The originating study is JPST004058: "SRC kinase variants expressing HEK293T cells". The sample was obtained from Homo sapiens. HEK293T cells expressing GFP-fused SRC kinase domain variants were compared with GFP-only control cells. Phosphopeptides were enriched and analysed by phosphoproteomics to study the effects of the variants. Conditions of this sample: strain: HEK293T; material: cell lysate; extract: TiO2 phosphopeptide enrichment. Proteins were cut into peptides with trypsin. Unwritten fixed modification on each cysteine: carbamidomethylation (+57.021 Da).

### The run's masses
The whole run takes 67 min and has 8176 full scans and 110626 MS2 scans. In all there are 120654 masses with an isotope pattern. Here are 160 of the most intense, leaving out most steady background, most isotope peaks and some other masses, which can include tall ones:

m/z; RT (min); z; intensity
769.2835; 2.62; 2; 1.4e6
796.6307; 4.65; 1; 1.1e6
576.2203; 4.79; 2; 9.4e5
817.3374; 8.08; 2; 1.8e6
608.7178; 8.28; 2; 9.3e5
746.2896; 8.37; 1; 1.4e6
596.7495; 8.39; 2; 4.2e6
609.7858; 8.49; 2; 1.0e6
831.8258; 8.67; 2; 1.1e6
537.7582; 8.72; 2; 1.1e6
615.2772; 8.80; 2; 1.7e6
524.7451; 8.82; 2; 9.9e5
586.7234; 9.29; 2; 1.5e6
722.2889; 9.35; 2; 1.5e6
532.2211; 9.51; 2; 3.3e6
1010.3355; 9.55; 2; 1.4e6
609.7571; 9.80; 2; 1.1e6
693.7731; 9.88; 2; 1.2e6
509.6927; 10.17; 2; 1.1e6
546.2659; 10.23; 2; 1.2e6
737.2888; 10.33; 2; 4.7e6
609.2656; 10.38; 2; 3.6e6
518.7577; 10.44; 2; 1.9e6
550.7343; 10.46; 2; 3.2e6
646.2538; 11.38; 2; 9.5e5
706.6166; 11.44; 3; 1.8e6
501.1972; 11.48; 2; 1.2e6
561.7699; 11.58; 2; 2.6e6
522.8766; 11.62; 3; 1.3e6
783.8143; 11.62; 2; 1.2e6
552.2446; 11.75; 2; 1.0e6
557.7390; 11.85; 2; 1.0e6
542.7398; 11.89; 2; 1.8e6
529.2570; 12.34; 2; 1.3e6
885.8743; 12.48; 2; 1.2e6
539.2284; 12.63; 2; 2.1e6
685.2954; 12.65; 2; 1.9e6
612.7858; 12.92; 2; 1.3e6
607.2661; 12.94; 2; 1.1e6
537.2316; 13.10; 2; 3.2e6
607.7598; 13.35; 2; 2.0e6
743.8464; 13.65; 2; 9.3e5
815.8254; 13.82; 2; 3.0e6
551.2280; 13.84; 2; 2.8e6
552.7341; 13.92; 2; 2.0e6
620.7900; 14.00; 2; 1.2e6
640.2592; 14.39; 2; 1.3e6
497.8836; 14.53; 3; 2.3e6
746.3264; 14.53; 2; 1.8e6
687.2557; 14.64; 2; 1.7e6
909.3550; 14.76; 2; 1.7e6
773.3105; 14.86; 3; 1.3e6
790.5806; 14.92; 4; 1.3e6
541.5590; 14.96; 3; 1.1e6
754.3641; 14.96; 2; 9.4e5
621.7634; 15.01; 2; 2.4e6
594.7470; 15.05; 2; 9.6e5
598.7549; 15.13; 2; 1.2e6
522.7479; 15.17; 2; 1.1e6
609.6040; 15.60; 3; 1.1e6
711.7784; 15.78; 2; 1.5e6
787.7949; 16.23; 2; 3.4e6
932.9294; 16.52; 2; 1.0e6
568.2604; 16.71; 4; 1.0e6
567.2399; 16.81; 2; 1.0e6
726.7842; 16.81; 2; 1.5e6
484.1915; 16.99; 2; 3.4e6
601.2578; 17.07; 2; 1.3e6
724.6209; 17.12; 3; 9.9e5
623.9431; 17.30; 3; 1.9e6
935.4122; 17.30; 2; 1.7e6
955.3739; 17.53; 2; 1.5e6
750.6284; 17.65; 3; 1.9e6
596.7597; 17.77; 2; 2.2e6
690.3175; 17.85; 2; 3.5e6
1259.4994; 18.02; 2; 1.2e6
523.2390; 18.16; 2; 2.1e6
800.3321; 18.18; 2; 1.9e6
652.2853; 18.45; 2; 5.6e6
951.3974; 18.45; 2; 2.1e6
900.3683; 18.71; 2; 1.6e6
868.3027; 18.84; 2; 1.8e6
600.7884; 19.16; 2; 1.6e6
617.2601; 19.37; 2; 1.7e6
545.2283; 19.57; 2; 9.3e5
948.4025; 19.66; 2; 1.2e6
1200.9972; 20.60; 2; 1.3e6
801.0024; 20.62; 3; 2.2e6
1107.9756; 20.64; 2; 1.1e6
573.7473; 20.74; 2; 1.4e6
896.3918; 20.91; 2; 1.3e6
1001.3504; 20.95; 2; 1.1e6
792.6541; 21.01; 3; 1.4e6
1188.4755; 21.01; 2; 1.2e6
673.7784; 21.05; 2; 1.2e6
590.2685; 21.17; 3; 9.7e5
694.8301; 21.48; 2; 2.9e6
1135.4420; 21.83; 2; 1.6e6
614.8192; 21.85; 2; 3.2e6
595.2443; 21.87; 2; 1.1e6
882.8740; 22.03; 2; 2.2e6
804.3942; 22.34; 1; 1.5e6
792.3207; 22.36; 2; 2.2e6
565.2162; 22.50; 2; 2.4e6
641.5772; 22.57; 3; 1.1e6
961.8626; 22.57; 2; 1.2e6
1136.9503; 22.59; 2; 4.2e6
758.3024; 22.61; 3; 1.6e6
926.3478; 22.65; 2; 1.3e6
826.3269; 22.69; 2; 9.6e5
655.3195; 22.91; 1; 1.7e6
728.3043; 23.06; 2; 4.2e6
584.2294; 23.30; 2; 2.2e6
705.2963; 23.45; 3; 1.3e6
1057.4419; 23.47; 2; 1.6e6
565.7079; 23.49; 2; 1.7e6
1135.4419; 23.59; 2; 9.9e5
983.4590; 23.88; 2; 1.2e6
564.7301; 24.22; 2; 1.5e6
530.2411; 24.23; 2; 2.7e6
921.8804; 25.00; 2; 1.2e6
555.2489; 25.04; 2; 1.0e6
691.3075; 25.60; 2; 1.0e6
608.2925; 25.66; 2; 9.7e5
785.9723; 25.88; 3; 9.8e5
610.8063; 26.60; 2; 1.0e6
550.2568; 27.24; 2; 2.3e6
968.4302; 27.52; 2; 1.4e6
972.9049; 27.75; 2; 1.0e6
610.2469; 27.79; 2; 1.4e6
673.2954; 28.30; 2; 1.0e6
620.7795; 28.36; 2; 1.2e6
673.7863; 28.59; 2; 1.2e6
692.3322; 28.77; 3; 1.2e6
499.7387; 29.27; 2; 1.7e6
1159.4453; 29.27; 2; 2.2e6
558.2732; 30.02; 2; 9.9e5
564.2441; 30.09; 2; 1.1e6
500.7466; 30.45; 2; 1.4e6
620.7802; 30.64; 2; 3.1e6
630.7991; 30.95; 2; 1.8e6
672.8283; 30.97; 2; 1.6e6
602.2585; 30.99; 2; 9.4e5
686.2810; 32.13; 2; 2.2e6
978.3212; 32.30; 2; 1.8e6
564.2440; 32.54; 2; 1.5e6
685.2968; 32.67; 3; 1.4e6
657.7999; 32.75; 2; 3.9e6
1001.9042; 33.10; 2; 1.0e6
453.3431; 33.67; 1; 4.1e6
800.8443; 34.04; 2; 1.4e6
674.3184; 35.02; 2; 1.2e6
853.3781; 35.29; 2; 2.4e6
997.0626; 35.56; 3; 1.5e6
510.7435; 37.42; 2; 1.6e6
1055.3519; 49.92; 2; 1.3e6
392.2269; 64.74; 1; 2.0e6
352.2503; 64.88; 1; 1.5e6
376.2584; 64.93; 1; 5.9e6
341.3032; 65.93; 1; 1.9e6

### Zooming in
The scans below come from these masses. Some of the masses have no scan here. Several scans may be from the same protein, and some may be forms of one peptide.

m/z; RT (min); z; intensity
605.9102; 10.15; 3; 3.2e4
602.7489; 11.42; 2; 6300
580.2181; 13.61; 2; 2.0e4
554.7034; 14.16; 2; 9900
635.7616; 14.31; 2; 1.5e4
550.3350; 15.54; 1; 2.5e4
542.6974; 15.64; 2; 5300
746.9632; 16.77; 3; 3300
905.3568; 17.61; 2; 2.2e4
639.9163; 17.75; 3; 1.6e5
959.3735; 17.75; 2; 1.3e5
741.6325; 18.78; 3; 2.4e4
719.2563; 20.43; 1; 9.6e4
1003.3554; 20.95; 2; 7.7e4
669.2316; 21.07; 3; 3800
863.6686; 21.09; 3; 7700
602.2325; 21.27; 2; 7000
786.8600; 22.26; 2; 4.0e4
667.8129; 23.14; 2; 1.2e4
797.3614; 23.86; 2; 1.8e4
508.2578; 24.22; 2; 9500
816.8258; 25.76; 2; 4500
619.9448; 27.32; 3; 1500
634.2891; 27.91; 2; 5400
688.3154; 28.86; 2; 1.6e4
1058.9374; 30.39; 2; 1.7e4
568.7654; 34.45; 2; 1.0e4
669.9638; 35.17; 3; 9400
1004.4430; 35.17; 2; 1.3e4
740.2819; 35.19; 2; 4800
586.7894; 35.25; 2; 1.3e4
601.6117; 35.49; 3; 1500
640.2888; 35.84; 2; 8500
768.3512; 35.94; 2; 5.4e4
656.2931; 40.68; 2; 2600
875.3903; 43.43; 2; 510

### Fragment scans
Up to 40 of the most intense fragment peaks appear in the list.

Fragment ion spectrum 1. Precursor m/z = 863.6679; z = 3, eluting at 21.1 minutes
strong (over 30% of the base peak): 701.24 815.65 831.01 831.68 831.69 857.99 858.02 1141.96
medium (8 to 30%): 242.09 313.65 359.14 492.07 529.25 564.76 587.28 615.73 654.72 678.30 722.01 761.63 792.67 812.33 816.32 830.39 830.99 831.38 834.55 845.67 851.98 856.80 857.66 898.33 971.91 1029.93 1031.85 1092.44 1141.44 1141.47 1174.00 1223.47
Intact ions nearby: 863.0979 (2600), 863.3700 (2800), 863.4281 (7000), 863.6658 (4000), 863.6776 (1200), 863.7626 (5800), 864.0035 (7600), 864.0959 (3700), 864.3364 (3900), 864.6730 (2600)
Fragment assignments: 587.28 [y5] | 678.30 [y10^2+] | 971.91 [y15^2+] | 1141.44 [y18^2+] | 815.65 [y19^3+] | 1092.44 [y18-98^2+] | 1174.00 [y19-98^2+] | 831.01 [p-98^3+] | 857.66 [p-18^3+] | 857.99 [p-17^3+]
Suggested sequence: GSYGS[+79.9663]DAEEEEY[+79.9663]RQQLSEHSK
Confidence in the match: medium
Next best: GSY[+79.9663]GSDAEEEEY[+79.9663]RQQLSEHSK [very low]; GSYGS[+79.9663]DAEEEEYRQQLS[+79.9663]EHSK [very low]
Source protein: Tight junction protein 2 (TJP2, Q9UDY2), if the peptide is right

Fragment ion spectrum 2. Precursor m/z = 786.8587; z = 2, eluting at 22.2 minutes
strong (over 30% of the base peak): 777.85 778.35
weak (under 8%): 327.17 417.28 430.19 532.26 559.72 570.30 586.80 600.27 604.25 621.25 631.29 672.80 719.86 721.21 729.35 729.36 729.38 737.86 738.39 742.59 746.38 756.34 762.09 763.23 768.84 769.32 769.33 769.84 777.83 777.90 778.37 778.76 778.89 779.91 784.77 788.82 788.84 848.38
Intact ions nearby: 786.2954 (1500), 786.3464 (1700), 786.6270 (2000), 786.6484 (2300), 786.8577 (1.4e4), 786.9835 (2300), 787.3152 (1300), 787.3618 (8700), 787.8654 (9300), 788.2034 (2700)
Fragment assignments: 532.26 [y4] | 327.17 [b3] | 570.30 [b5] | 737.86 [p-98^2+] | 777.85 [p-18^2+] | 778.35 [p-17^2+]
Suggested sequence: QTPSREY[+79.9663]VDLER
Confidence in the match: medium
Next best: QT[+79.9663]PSREYVDLER [very low]; QTPS[+79.9663]REYVDLER [very low]
Source protein: Isoform 2 of Core-binding factor subunit beta (CBFB, Q13951-2) (or a close relative)

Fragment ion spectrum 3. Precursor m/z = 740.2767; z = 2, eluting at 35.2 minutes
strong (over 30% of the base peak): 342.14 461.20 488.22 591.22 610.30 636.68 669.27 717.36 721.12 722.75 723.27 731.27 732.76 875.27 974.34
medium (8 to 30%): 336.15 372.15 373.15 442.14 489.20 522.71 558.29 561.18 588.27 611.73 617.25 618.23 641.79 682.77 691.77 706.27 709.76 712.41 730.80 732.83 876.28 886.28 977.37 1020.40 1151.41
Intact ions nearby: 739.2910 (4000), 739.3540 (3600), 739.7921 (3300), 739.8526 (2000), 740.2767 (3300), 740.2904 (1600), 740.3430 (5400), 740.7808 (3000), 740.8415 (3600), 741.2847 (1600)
Fragment assignments: 372.15 [y3] | 875.27 [y6] | 974.34 [y7] | 611.73 [y9^2+] | 977.37 [b7] | 488.22 [b4-18] | 489.20 [b4-17] | 588.27 [b5-17] | 731.27 [p-18^2+] | 591.22 [int TFVY[+79.9663]]
Suggested sequence: QETFVY[+79.9663]EMESH
Confidence in the match: high
Source protein: snRNA-activating protein complex subunit 3 (SNAPC3, Q92966)

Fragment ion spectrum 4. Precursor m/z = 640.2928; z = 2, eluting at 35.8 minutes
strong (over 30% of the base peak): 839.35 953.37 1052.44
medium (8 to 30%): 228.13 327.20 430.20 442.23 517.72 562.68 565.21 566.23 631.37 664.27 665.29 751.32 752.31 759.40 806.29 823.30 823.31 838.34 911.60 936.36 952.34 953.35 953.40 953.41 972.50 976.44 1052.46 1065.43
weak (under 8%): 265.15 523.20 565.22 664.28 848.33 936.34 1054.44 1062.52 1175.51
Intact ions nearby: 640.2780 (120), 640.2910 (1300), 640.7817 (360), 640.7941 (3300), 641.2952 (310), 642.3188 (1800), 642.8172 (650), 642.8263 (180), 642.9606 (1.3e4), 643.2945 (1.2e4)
Fragment assignments: 565.21 [y3] | 664.28 [y4] | 751.32 [y5] | 838.34 [y6] | 953.37 [y7] | 1052.44 [y8] | 228.13 [b2] | 327.20 [b3] | 442.23 [b4] | 936.36 [y7-17] | 517.72 [y8-18^2+]
Suggested sequence: NLVDSSVY[+79.9663]FR
Confidence in the match: high
Source protein: BLOC-1-related complex subunit 8 (BORCS8, Q96FH0)

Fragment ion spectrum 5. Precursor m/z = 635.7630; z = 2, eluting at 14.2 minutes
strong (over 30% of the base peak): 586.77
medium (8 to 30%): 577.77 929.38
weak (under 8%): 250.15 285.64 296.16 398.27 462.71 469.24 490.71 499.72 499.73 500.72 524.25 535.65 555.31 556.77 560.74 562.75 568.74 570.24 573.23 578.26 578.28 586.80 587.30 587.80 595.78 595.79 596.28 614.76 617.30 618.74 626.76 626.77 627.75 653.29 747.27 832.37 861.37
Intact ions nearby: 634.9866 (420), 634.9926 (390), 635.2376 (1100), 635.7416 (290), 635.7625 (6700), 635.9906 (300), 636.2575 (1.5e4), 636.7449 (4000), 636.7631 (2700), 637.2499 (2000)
Fragment assignments: 524.25 [y4] | 653.29 [y5] | 462.71 [y7^2+] | 747.27 [b6] | 555.31 [y5-98] | 929.38 [b8-98] | 586.77 [p-98^2+] | 626.76 [p-18^2+]
Suggested sequence: CGERDELS[+79.9663]PK
Confidence in the match: fairly high
Source protein: NGFI-A-binding protein 1 (NAB1, Q13506)

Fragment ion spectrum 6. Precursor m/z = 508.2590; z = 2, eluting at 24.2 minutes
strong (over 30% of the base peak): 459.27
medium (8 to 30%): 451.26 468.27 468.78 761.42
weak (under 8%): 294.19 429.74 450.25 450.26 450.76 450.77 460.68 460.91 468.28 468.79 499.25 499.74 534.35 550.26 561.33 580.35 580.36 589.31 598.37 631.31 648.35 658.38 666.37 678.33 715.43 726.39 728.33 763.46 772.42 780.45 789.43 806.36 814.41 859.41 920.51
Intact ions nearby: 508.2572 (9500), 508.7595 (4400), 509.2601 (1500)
Fragment assignments: 451.26 [y3] | 859.41 [y7] | 678.33 [b6] | 648.35 [y6-98] | 728.33 [y6-18] | 761.42 [y7-98] | 580.36 [b6-98] | 459.27 [p-98^2+] | 499.25 [p-18^2+] | 499.74 [p-17^2+]
Suggested sequence: RLS[+79.9663]AGLYR
Confidence in the match: high
Source protein: NGFI-A-binding protein 1 (NAB1, Q13506)

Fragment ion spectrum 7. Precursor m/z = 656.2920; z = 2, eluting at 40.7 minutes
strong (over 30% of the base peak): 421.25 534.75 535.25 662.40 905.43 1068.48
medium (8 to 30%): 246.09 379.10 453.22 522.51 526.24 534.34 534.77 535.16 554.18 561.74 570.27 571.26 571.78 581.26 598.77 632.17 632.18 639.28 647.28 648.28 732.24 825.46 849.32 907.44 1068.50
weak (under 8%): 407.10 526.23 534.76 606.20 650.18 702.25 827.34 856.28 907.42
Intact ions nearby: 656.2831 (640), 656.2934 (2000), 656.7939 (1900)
Fragment assignments: 421.25 [y3] | 534.34 [y4] | 662.40 [y5] | 905.43 [y6] | 453.22 [y6^2+] | 1068.50 [y7] | 534.75 [y7^2+] | 570.27 [y8^2+] | 598.77 [y9^2+] | 650.18 [b5] | 526.24 [y7-17^2+] | 632.17 [b5-18] | 647.28 [p-18^2+] | 379.10 [int YY[+79.9663]-28] | 407.10 [int YY[+79.9663]] | 535.16 [int YY[+79.9663]Q] | 606.20 [int AYY[+79.9663]Q]
Suggested sequence: DGAYY[+79.9663]QLFVR
Confidence in the match: high
Source protein: tRNA (34-2'-O)-methyltransferase regulator WDR6 (WDR6, Q9NNW5)

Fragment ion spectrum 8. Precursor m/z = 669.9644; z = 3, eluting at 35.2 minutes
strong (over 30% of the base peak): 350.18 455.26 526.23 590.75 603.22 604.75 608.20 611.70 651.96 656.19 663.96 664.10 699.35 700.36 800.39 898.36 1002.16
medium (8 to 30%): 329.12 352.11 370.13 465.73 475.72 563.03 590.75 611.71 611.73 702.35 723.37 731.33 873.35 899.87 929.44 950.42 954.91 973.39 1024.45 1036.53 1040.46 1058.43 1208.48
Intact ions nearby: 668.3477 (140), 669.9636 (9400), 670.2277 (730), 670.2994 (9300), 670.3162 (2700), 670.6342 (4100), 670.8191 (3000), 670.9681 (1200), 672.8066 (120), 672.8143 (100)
Fragment assignments: 699.35 [y5] | 350.18 [y5^2+] | 800.39 [y6] | 929.44 [y7] | 898.36 [y13^2+] | 954.91 [y14^2+] | 1208.48 [b9] | 604.75 [b9^2+] | 1040.46 [y8-18] | 663.96 [p-18^3+]
Suggested sequence: VIY[+79.9663]HLDEEETPY[+79.9663]LVK
Confidence in the match: fairly high
Source protein: Segment polarity protein dishevelled homolog DVL-2 (DVL2, O14641)

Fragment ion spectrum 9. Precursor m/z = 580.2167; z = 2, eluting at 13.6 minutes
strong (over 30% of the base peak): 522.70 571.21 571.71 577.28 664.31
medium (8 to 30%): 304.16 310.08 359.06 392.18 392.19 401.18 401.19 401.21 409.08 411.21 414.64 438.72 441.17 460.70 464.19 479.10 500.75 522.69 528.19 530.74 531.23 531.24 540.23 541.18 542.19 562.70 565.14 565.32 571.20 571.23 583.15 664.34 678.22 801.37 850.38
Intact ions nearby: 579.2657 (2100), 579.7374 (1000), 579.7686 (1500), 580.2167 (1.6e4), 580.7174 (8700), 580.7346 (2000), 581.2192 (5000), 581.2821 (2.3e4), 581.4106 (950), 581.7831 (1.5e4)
Fragment assignments: 304.16 [y2] | 464.19 [y3] | 577.28 [y4] | 664.31 [y5] | 801.37 [y6] | 401.19 [y6^2+] | 522.70 [y7^2+] | 359.06 [b2] | 583.15 [b4] | 392.18 [y6-18^2+] | 565.14 [b4-18] | 678.22 [b5-18] | 531.23 [p-98^2+] | 571.21 [p-18^2+] | 571.71 [p-17^2+]
Suggested sequence: DY[+79.9663]HSLCER
Confidence in the match: high
Source protein: G protein-coupled receptor kinase 6 (GRK6, P43250)

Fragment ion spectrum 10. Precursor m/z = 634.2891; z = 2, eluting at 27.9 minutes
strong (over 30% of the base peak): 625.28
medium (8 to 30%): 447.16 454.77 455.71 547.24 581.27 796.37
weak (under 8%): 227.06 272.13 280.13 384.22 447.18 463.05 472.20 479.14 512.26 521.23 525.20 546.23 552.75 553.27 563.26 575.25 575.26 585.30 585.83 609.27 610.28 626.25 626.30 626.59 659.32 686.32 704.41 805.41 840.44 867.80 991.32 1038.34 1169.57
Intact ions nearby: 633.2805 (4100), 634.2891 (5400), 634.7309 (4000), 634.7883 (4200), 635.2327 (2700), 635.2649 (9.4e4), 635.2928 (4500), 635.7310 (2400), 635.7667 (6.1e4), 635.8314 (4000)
Fragment assignments: 447.16 [y3] | 546.23 [y4] | 659.32 [y5] | 796.37 [y6] | 455.71 [y7^2+] | 512.26 [y8^2+] | 472.20 [b4] | 609.27 [b5] | 227.06 [b2-18] | 581.27 [a5] | 585.30 [p-98^2+] | 625.28 [p-18^2+]
Suggested sequence: EDLNHLVGY[+79.9663]K
Confidence in the match: high
Source protein: Nucleotide triphosphate diphosphatase NUDT15 (NUDT15, Q9NV35)

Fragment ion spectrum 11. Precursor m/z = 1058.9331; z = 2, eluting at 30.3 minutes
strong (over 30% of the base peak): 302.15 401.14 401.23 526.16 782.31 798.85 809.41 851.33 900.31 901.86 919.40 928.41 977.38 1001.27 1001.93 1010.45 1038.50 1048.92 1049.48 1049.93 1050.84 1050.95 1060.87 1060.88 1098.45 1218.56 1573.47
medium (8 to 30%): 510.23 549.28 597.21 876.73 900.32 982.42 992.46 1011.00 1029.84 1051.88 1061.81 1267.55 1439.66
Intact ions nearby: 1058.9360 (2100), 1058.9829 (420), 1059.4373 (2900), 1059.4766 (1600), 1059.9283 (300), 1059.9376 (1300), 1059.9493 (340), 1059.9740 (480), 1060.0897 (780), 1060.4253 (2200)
Fragment assignments: 851.33 [y6] | 526.16 [b4] | 597.21 [b5] | 900.31 [b8] | 798.85 [b15-98^2+] | 977.38 [b17-17^2+] | 1049.93 [p-18^2+]
Suggested sequence: RS[+79.9663]DSASSEPVGIY[+79.9663]QGFEK
Confidence in the match: low
Next best: RSDS[+79.9663]ASSEPVGIY[+79.9663]QGFEK [very low]; RSDSASS[+79.9663]EPVGIY[+79.9663]QGFEK [very low]
Source protein: Protein kinase C delta type (PRKCD, Q05655)

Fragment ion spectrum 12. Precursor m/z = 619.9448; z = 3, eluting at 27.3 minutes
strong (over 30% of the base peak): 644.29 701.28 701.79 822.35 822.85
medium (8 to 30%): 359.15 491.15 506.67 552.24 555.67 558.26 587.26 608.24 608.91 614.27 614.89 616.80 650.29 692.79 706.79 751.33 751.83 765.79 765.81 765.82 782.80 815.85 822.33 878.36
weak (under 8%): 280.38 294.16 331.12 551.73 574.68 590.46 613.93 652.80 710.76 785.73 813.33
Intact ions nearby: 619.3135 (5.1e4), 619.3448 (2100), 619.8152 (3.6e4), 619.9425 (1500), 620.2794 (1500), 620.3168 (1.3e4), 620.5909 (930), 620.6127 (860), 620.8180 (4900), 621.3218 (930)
Fragment assignments: 608.24 [y10^2+] | 701.28 [y11^2+] | 765.81 [y12^2+] | 822.35 [y13^2+] | 813.33 [y13-18^2+] | 614.27 [p-17^3+] | 822.85 [y13^2+ isotope]
Suggested sequence: TIIEWSESHDRGY[+79.9663]GK
Confidence in the match: fairly high
Source protein: snRNA-activating protein complex subunit 3 (SNAPC3, Q92966)

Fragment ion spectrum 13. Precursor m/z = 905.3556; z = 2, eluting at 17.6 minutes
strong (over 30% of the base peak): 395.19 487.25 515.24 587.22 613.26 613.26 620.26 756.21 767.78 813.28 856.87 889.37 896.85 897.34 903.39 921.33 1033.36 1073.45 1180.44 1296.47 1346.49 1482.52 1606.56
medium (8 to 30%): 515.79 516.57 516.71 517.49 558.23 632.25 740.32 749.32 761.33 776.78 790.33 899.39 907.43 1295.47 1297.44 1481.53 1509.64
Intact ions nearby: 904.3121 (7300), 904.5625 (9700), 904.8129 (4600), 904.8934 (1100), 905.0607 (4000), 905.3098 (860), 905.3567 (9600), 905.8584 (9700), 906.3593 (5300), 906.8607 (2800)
Fragment assignments: 921.33 [y8] | 1180.44 [y10] | 1295.47 [y11] | 1481.53 [y13] | 776.78 [y14^2+] | 515.24 [b6] | 889.37 [b9] | 1606.56 [b15] | 587.22 [y5-18] | 767.78 [y14-18^2+] | 1346.49 [b14-17] | 487.25 [a6] | 896.85 [p-17^2+] | 1482.52 [y13 isotope]
Suggested sequence: TGVAGEDMQDNSGTY[+79.9663]GK
Confidence in the match: medium
Next best: TGVAGEDMQDNS[+79.9663]GTYGK [very low]; TGVAGEDMQDNSGT[+79.9663]YGK [very low]
Source protein: Protein kinase C delta type (PRKCD, Q05655)

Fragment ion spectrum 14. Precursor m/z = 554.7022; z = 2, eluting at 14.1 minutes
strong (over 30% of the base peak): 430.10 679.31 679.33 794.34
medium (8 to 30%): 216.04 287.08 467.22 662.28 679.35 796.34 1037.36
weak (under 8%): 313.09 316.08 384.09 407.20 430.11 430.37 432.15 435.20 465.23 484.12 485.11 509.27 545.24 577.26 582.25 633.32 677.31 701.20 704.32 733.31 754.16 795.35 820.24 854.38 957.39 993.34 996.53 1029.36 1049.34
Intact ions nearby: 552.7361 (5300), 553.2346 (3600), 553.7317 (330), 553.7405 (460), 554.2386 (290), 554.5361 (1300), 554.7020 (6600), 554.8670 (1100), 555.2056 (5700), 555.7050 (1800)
Fragment assignments: 467.22 [y3] | 582.25 [y4] | 679.31 [y5] | 794.34 [y6] | 1037.36 [y7] | 430.10 [b3] | 662.28 [y5-17] | 287.08 [a2] | 216.04 [Imm-Y(ph)]
Suggested sequence: AY[+79.9663]DPDYER
Confidence in the match: high
Source protein: Tight junction protein 2 (TJP2, Q9UDY2)

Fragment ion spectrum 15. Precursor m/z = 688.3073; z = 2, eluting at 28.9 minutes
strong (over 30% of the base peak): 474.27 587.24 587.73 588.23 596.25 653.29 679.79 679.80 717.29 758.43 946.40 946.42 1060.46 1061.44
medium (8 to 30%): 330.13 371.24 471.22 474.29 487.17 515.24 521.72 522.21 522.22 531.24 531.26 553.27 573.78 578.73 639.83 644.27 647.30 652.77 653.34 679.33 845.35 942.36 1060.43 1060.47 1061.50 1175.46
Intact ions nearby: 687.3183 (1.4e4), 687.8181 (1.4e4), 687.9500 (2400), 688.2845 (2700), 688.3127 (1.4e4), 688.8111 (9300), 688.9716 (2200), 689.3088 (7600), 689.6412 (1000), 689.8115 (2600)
Fragment assignments: 474.27 [y4] | 717.29 [y5] | 845.35 [y6] | 946.40 [y7] | 1060.46 [y8] | 596.25 [y9^2+] | 531.26 [b5] | 521.72 [y8-18^2+] | 522.21 [y8-17^2+] | 587.24 [y9-18^2+] | 587.73 [y9-17^2+] | 644.27 [y10-17^2+] | 679.79 [p-17^2+] | 522.22 [y8-18^2+ isotope] | 588.23 [y9-17^2+ isotope]
Suggested sequence: ALMNTQY[+79.9663]GLER
Confidence in the match: high
Source protein: Protein diaphanous homolog 3 (DIAPH3, Q9NSV4)

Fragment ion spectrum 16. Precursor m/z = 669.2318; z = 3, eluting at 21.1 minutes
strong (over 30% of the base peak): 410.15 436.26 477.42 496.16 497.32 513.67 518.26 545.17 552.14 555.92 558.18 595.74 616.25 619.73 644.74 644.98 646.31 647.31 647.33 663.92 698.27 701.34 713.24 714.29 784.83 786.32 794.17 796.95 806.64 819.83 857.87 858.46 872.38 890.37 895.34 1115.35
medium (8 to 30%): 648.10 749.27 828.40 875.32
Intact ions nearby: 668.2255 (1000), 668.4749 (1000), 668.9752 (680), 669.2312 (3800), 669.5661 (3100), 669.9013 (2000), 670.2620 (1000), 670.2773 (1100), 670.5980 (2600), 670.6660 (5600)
Fragment assignments: 518.26 [y4] | 646.31 [y5] | 714.29 [b6] | 1115.35 [y7-17] | 558.18 [y7-17^2+]
Suggested sequence: FHGDQECY[+79.9663]Y[+79.9663]QDDLR
Confidence in the match: low
Source protein: Transcription initiation factor TFIID subunit 5 (TAF5, Q15542), if the peptide is right

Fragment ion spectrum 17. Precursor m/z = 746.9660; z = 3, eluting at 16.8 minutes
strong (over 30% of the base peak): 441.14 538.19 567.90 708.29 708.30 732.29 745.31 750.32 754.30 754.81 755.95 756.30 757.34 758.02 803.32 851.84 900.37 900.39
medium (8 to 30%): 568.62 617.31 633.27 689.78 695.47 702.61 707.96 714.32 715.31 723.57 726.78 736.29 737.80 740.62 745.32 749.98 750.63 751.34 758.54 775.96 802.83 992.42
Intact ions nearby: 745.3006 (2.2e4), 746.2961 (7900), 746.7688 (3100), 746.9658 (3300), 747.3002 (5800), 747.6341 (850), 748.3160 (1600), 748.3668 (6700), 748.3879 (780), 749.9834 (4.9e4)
Fragment assignments: 441.14 [y4] | 538.19 [y5] | 732.29 [y7] | 689.78 [b13^2+] | 754.30 [b14^2+] | 802.83 [b15^2+] | 714.32 [p-98^3+]
Suggested sequence: DHM[+15.9949]NASAQGHSPEEPPPPSS[+79.9663]A
Confidence in the match: low
Next best: DHM[+15.9949]NASAQGHSPEEPPPPS[+79.9663]SA [very low]
Source protein: BLOC-1-related complex subunit 8 (BORCS8, Q96FH0)

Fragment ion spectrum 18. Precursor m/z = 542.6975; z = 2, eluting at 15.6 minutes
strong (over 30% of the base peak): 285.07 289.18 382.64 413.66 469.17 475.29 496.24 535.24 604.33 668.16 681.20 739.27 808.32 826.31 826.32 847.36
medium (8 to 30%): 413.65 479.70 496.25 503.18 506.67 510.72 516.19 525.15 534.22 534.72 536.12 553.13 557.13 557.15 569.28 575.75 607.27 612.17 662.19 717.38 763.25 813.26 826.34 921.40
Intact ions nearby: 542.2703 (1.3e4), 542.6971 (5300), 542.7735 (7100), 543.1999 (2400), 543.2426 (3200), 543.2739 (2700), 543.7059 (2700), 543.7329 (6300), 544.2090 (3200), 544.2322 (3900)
Fragment assignments: 496.24 [y4] | 739.27 [y5] | 826.31 [y6] | 413.65 [y6^2+] | 469.17 [y7-18^2+]
Suggested sequence: EESY[+79.9663]DFSK
Confidence in the match: fairly high
Source protein: Tight junction protein 2 (TJP2, Q9UDY2)

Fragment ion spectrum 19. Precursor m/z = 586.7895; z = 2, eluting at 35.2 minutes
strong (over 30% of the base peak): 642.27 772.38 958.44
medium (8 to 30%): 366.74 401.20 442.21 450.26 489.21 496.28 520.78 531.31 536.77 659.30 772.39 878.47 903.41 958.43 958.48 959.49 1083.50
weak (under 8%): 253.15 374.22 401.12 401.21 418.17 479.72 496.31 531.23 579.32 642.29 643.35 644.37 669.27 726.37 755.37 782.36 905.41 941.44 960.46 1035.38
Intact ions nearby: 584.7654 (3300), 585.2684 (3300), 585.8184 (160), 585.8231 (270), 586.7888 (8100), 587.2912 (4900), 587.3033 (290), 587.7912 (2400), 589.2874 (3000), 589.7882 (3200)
Fragment assignments: 531.23 [y3] | 659.30 [y4] | 772.38 [y5] | 958.44 [y7] | 479.72 [y7^2+] | 401.21 [b4] | 401.12 [y2-17] | 642.27 [y4-17] | 442.21 [y6-18^2+] | 496.28 [b5-18]
Suggested sequence: TLGELQLY[+79.9663]R
Confidence in the match: high
Source protein: NGFI-A-binding protein 1 (NAB1, Q13506) (or a close relative)

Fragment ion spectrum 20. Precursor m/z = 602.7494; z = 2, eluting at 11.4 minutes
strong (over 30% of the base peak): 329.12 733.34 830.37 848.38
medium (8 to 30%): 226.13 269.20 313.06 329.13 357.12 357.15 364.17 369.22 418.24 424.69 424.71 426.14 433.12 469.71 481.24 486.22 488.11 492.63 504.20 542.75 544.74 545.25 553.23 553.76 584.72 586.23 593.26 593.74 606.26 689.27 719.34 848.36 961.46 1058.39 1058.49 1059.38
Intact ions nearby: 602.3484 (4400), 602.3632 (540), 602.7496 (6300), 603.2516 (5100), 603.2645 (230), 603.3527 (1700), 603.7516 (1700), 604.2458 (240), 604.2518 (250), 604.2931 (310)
Fragment assignments: 418.24 [y3] | 733.34 [y6] | 848.38 [y7] | 424.69 [y7^2+] | 961.46 [y8] | 481.24 [y8^2+] | 357.12 [b2] | 1058.39 [b8] | 830.37 [y7-18] | 329.13 [a2] | 553.76 [p-98^2+] | 593.74 [p-18^2+]
Suggested sequence: Y[+79.9663]LDEADRDK
Confidence in the match: high
Source protein: High mobility group protein 20A (HMG20A, Q9NP66)

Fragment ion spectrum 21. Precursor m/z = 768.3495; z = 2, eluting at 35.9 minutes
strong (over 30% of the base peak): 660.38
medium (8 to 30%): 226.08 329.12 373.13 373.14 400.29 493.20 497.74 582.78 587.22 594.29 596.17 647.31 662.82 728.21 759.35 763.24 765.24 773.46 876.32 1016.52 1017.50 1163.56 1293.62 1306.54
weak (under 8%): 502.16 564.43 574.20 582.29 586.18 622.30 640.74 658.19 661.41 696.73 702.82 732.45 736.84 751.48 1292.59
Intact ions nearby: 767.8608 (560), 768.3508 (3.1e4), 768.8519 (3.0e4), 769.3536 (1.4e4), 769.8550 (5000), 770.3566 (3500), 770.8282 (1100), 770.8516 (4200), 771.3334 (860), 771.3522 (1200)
Fragment assignments: 660.38 [y5] | 773.46 [y6] | 1016.52 [y7] | 1163.56 [y8] | 582.29 [y8^2+] | 1292.59 [y9] | 373.14 [b3] | 763.24 [b5] | 876.32 [b6] | 226.08 [b2-18] | 759.35 [p-18^2+]
Suggested sequence: DQEFY[+79.9663]IPYRPK
Confidence in the match: high
Source protein: ATP-dependent RNA helicase DDX54 (DDX54, Q8TDD1)

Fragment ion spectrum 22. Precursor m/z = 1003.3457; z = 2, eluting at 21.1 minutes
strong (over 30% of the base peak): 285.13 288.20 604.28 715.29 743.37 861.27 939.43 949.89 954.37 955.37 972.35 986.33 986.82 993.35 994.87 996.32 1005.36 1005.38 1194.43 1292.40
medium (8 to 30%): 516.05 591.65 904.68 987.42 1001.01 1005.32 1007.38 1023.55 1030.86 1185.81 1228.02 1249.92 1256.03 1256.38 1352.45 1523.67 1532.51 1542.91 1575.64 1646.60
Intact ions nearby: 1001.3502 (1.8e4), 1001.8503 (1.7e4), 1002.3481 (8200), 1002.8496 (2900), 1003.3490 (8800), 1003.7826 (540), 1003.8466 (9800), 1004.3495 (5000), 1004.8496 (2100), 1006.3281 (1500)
Fragment assignments: 288.20 [y2] | 1292.40 [y8] | 861.27 [y12^2+] | 285.13 [b2] | 954.37 [p-98^2+]
Suggested sequence: FHGDQECY[+79.9663]Y[+79.9663]QDDLR
Confidence in the match: low
Source protein: Transcription initiation factor TFIID subunit 5 (TAF5, Q15542), if the peptide is right

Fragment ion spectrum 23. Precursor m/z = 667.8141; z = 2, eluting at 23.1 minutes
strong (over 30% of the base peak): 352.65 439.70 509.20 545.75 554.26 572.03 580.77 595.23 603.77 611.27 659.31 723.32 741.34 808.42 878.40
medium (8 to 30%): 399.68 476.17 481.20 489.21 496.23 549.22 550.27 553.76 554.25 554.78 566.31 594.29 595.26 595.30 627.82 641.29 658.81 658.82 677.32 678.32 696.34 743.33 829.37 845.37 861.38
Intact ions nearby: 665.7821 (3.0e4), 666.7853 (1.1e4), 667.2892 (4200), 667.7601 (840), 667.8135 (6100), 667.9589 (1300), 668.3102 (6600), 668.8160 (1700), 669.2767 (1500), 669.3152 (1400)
Fragment assignments: 741.34 [y5] | 878.40 [y6] | 439.70 [y6^2+] | 496.23 [y7^2+] | 553.76 [y8^2+] | 611.27 [y9^2+] | 594.29 [b5] | 808.42 [b7] | 509.20 [y3-18] | 723.32 [y5-18] | 677.32 [b6-18] | 658.81 [p-18^2+] | 659.31 [p-17^2+] | 595.23 [int HTLY[+79.9663]] | 554.26 [y8^2+ isotope]
Suggested sequence: LDDLHTLY[+79.9663]HK
Confidence in the match: high
Source protein: Golgi-associated PDZ and coiled-coil motif-containing protein (GOPC, Q9HD26)

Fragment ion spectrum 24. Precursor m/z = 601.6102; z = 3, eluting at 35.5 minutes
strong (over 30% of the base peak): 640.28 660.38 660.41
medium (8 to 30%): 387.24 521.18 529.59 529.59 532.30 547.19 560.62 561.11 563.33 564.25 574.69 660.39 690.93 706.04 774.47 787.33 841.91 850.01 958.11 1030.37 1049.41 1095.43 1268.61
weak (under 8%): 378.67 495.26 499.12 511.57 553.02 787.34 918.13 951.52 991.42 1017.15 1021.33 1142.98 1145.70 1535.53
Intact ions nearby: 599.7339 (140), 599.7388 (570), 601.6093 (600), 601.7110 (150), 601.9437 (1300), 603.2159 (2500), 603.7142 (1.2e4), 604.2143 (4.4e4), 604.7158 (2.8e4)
Fragment assignments: 563.33 [y4] | 660.38 [y5] | 387.24 [y6^2+] | 640.28 [b5] | 787.34 [b6] | 1030.37 [b7]
Suggested sequence: [-17.0265]-QRDQEFY[+79.9663]IPYRPK
Confidence in the match: fairly high
Source protein: ATP-dependent RNA helicase DDX54 (DDX54, Q8TDD1)

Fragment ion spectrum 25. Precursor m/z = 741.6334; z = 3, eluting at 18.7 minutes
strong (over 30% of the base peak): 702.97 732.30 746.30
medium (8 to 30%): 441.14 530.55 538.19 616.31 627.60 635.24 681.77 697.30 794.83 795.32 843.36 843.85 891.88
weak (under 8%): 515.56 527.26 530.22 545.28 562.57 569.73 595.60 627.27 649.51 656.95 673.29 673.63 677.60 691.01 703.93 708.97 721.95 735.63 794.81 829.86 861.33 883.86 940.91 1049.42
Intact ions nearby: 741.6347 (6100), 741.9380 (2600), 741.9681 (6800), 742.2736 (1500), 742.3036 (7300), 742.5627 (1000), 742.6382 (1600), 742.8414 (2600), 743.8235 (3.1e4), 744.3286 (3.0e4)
Fragment assignments: 441.14 [y4] | 538.19 [y5] | 635.24 [y6] | 732.30 [y7] | 861.33 [y8] | 1049.42 [b10] | 681.77 [b13^2+] | 746.30 [b14^2+] | 794.83 [b15^2+] | 843.36 [b16^2+] | 891.88 [b17^2+] | 708.97 [p-98^3+] | 735.63 [p-18^3+] | 795.32 [b15^2+ isotope]
Suggested sequence: DHMNASAQGHSPEEPPPPSS[+79.9663]A
Confidence in the match: low
Next best: DHMNASAQGHSPEEPPPPS[+79.9663]SA [low]
Source protein: BLOC-1-related complex subunit 8 (BORCS8, Q96FH0)

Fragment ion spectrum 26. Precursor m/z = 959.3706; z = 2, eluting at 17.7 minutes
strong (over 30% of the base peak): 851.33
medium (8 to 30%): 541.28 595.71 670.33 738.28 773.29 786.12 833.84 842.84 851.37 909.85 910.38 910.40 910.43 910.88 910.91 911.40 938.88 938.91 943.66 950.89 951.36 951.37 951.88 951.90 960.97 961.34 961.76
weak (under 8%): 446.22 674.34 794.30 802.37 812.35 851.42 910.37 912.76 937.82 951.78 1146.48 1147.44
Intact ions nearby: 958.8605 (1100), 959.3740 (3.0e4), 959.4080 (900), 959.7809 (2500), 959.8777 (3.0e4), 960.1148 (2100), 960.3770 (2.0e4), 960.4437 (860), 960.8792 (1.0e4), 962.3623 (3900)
Fragment assignments: 541.28 [y5] | 670.33 [y6] | 738.28 [y12^2+] | 851.33 [y14^2+] | 773.29 [b7] | 794.30 [y13-17^2+] | 910.38 [p-98^2+] | 910.88 [p-98^2+ isotope]
Suggested sequence: TDPENTDY[+79.9663]TMEHGATR
Confidence in the match: fairly high
Source protein: Splicing factor YJU2 (YJU2, Q9BW85)

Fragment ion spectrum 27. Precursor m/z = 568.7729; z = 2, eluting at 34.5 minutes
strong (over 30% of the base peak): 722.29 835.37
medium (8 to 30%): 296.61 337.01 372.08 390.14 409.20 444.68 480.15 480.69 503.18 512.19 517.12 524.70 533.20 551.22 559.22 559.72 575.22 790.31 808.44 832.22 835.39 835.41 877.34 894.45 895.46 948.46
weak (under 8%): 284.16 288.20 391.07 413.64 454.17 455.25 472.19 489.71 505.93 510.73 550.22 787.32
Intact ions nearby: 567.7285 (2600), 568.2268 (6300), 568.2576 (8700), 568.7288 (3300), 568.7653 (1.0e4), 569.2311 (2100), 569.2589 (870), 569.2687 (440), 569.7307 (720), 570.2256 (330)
Fragment assignments: 390.14 [y2] | 575.22 [y4] | 722.29 [y5] | 835.37 [y6] | 948.46 [y7] | 284.16 [b3-18]
Suggested sequence: STILFNAY[+79.9663]K
Confidence in the match: high
Source protein: Intraflagellar transport protein 52 homolog (IFT52, Q9Y366)

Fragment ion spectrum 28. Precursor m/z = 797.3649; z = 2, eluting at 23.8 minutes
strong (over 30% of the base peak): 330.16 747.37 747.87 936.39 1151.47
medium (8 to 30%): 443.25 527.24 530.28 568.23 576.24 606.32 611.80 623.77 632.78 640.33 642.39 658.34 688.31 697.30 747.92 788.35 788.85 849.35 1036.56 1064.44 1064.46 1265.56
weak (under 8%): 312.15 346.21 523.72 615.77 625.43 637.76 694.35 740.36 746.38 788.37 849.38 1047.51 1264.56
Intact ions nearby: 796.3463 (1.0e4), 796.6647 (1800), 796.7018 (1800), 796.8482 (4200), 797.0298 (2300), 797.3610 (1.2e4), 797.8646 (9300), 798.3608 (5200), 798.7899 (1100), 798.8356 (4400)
Fragment assignments: 606.32 [y5] | 849.35 [y6] | 936.39 [y7] | 1064.44 [y8] | 1151.47 [y9] | 576.24 [y9^2+] | 1264.56 [y10] | 632.78 [y10^2+] | 697.30 [y11^2+] | 330.16 [b3] | 443.25 [b4] | 530.28 [b5] | 658.34 [b6] | 523.72 [y8-18^2+] | 623.77 [y10-18^2+] | 688.31 [y11-18^2+] | 312.15 [b3-18] | 640.33 [b6-18] | 788.35 [p-18^2+] | 788.85 [p-17^2+]
Suggested sequence: SLEISQSY[+79.9663]TTTQR
Confidence in the match: high
Source protein: Serine-protein kinase ATM (ATM, Q13315)

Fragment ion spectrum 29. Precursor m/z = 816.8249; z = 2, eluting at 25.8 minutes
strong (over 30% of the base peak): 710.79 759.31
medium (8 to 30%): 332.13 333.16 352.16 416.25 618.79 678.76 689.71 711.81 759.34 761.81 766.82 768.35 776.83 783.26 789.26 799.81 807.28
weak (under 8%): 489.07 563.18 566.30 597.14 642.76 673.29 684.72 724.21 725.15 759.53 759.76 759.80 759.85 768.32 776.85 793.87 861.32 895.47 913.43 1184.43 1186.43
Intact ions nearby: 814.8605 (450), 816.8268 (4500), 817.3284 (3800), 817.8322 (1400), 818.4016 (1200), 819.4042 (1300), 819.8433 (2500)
Fragment assignments: 1184.43 [y9] | 710.79 [y11^2+] | 759.31 [y12^2+] | 416.25 [y4-18] | 332.13 [b3-18] | 352.16 [int HVD]
Suggested sequence: DPHVDCY[+79.9663]TMSSIK
Confidence in the match: medium
Next best: DPHVDCYTMS[+79.9663]SIK [very low]; DPHVDCYTMSS[+79.9663]IK [very low]
Source protein: Flap endonuclease GEN homolog 1 (GEN1, Q17RS7)

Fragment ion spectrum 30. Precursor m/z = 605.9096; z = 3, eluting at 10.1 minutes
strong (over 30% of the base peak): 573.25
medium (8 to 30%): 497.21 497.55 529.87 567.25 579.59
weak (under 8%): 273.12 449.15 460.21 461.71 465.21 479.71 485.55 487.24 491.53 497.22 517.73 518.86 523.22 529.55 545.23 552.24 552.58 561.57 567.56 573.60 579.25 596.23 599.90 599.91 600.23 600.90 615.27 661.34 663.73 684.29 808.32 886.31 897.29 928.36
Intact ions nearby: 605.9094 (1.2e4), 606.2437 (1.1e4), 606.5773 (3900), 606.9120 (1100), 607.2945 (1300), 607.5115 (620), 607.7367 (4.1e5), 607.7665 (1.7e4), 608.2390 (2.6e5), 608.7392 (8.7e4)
Fragment assignments: 661.34 [y6] | 460.21 [y8^2+] | 517.73 [y9^2+] | 529.87 [y13^3+] | 615.27 [b5] | 897.29 [b7] | 449.15 [b7^2+] | 552.24 [y10-98^2+] | 684.29 [b6-98] | 928.36 [b8-98] | 573.25 [p-98^3+] | 599.90 [p-18^3+] | 600.23 [p-17^3+]
Suggested sequence: IDDRDS[+79.9663]DEEGASDRR
Confidence in the match: fairly high
Source protein: ATP-dependent RNA helicase DDX54 (DDX54, Q8TDD1)

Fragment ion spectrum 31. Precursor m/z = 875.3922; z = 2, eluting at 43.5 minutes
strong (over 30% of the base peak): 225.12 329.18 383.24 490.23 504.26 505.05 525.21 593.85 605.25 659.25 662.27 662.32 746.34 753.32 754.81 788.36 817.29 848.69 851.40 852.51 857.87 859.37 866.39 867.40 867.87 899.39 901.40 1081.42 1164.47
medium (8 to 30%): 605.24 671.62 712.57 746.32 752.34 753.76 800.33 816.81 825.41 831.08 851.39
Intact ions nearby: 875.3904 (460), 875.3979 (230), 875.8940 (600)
Fragment assignments: 490.23 [y4] | 605.25 [y5] | 851.39 [y7] | 754.81 [y12^2+] | 329.18 [b3] | 800.33 [b6] | 899.39 [b7] | 225.12 [b2-17] | 866.39 [p-18^2+]
Suggested sequence: LQSVEY[+79.9663]VVFDEADR
Confidence in the match: fairly high
Source protein: ATP-dependent RNA helicase DDX54 (DDX54, Q8TDD1)

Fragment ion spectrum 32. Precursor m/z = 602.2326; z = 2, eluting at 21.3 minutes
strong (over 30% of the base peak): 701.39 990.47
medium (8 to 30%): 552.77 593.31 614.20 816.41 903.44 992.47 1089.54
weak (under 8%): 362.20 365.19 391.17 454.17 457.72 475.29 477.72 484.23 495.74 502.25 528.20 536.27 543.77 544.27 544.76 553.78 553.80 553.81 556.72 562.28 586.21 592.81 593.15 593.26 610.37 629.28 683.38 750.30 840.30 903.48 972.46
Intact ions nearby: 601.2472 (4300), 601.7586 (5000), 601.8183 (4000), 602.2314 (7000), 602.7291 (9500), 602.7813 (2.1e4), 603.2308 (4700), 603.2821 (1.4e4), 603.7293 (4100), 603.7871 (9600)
Fragment assignments: 750.30 [y6] | 454.17 [b3] | 614.20 [b4] | 840.30 [b6] | 586.21 [a4]
Suggested sequence: PY[+79.9663]LCPECGK
Confidence in the match: very low
Source protein: Zinc finger protein 48 (ZNF48, Q96MX3), if the peptide is right

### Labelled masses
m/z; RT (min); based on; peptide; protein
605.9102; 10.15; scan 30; IDDRDS[+79.9663]DEEGASDRR; DDX54
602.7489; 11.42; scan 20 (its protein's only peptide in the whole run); Y[+79.9663]LDEADRDK; HMG20A (rests on one peptide)
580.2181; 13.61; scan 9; DY[+79.9663]HSLCER; GRK6
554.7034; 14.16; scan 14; AY[+79.9663]DPDYER; TJP2
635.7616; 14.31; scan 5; CGERDELS[+79.9663]PK; NAB1
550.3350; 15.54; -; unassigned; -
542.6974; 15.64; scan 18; EESY[+79.9663]DFSK; TJP2
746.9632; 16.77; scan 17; DHM[+15.9949]NASAQGHSPEEPPPPSS[+79.9663]A (site uncertain); BORCS8
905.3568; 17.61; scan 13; TGVAGEDMQDNSGTY[+79.9663]GK (site uncertain); PRKCD
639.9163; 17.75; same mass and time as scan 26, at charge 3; TDPENTDY[+79.9663]TMEHGATR; YJU2
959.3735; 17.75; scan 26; TDPENTDY[+79.9663]TMEHGATR; YJU2
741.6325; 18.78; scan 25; DHMNASAQGHSPEEPPPPSS[+79.9663]A (site uncertain); BORCS8
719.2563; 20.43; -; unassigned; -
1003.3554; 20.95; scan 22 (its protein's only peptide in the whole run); FHGDQECY[+79.9663]Y[+79.9663]QDDLR (uncertain); TAF5, if the peptide is right (rests on one peptide)
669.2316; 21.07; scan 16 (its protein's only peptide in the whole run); FHGDQECY[+79.9663]Y[+79.9663]QDDLR (uncertain); TAF5, if the peptide is right (rests on one peptide)
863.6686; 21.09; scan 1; GSYGS[+79.9663]DAEEEEY[+79.9663]RQQLSEHSK (uncertain); TJP2, if the peptide is right
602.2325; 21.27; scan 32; PY[+79.9663]LCPECGK (only a guess); ZNF48, if the peptide is right
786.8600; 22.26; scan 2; QTPSREY[+79.9663]VDLER (site uncertain); CBFB (or a close relative)
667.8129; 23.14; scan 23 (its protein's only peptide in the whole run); LDDLHTLY[+79.9663]HK; GOPC (rests on one peptide)
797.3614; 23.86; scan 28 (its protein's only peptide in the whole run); SLEISQSY[+79.9663]TTTQR; ATM (rests on one peptide)
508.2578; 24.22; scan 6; RLS[+79.9663]AGLYR; NAB1
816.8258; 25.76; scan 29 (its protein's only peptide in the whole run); DPHVDCY[+79.9663]TMSSIK (site uncertain); GEN1 (rests on one peptide)
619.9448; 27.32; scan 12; TIIEWSESHDRGY[+79.9663]GK; SNAPC3
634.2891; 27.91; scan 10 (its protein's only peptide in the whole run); EDLNHLVGY[+79.9663]K; NUDT15 (rests on one peptide)
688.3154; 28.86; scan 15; ALMNTQY[+79.9663]GLER; DIAPH3
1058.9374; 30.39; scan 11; RS[+79.9663]DSASSEPVGIY[+79.9663]QGFEK (site uncertain); PRKCD
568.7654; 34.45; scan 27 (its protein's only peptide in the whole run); STILFNAY[+79.9663]K; IFT52 (rests on one peptide)
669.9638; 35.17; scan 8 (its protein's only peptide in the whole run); VIY[+79.9663]HLDEEETPY[+79.9663]LVK; DVL2 (rests on one peptide)
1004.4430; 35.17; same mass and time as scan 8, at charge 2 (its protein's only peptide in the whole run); VIY[+79.9663]HLDEEETPY[+79.9663]LVK; DVL2 (rests on one peptide)
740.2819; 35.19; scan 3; QETFVY[+79.9663]EMESH; SNAPC3
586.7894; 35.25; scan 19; TLGELQLY[+79.9663]R; NAB1 (or a close relative)
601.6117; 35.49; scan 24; [-17.0265]-QRDQEFY[+79.9663]IPYRPK; DDX54
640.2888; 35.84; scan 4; NLVDSSVY[+79.9663]FR; BORCS8
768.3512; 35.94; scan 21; DQEFY[+79.9663]IPYRPK; DDX54
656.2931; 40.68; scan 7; DGAYY[+79.9663]QLFVR; WDR6
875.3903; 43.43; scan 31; LQSVEY[+79.9663]VVFDEADR; DDX54

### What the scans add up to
- Scans 3 and 12: 2 peptides of snRNA-activating protein complex subunit 3 (SNAPC3, Q92966). These scans cover residues 152-162 and 273-287 of its 411 residues.
- Scans 4, 17 and 25: 2 peptides of BLOC-1-related complex subunit 8 (BORCS8, Q96FH0). These scans cover residues 76-85 and 99-119 of its 119 residues.
- Scans 5, 6 and 19: 3 peptides of NGFI-A-binding protein 1 (NAB1, Q13506). These scans cover residues 8-16, 321-330 and 393-400 of its 487 residues. 1 of the peptides could also come from a close relative.
- Scans 11 and 13: 2 peptides of Protein kinase C delta type (PRKCD, Q05655). These scans cover residues 301-318 and 320-336 of its 676 residues.
- Scans 14 and 18: 2 peptides of Tight junction protein 2 (TJP2, Q9UDY2). These scans cover residues 256-263 and 1004-1011 of its 1190 residues. Scan 1 may belong here too.
- Scans 21, 24, 30 and 31: 4 peptides of ATP-dependent RNA helicase DDX54 (DDX54, Q8TDD1). These scans cover residues 238-251, 675-687 and 777-791 of its 881 residues.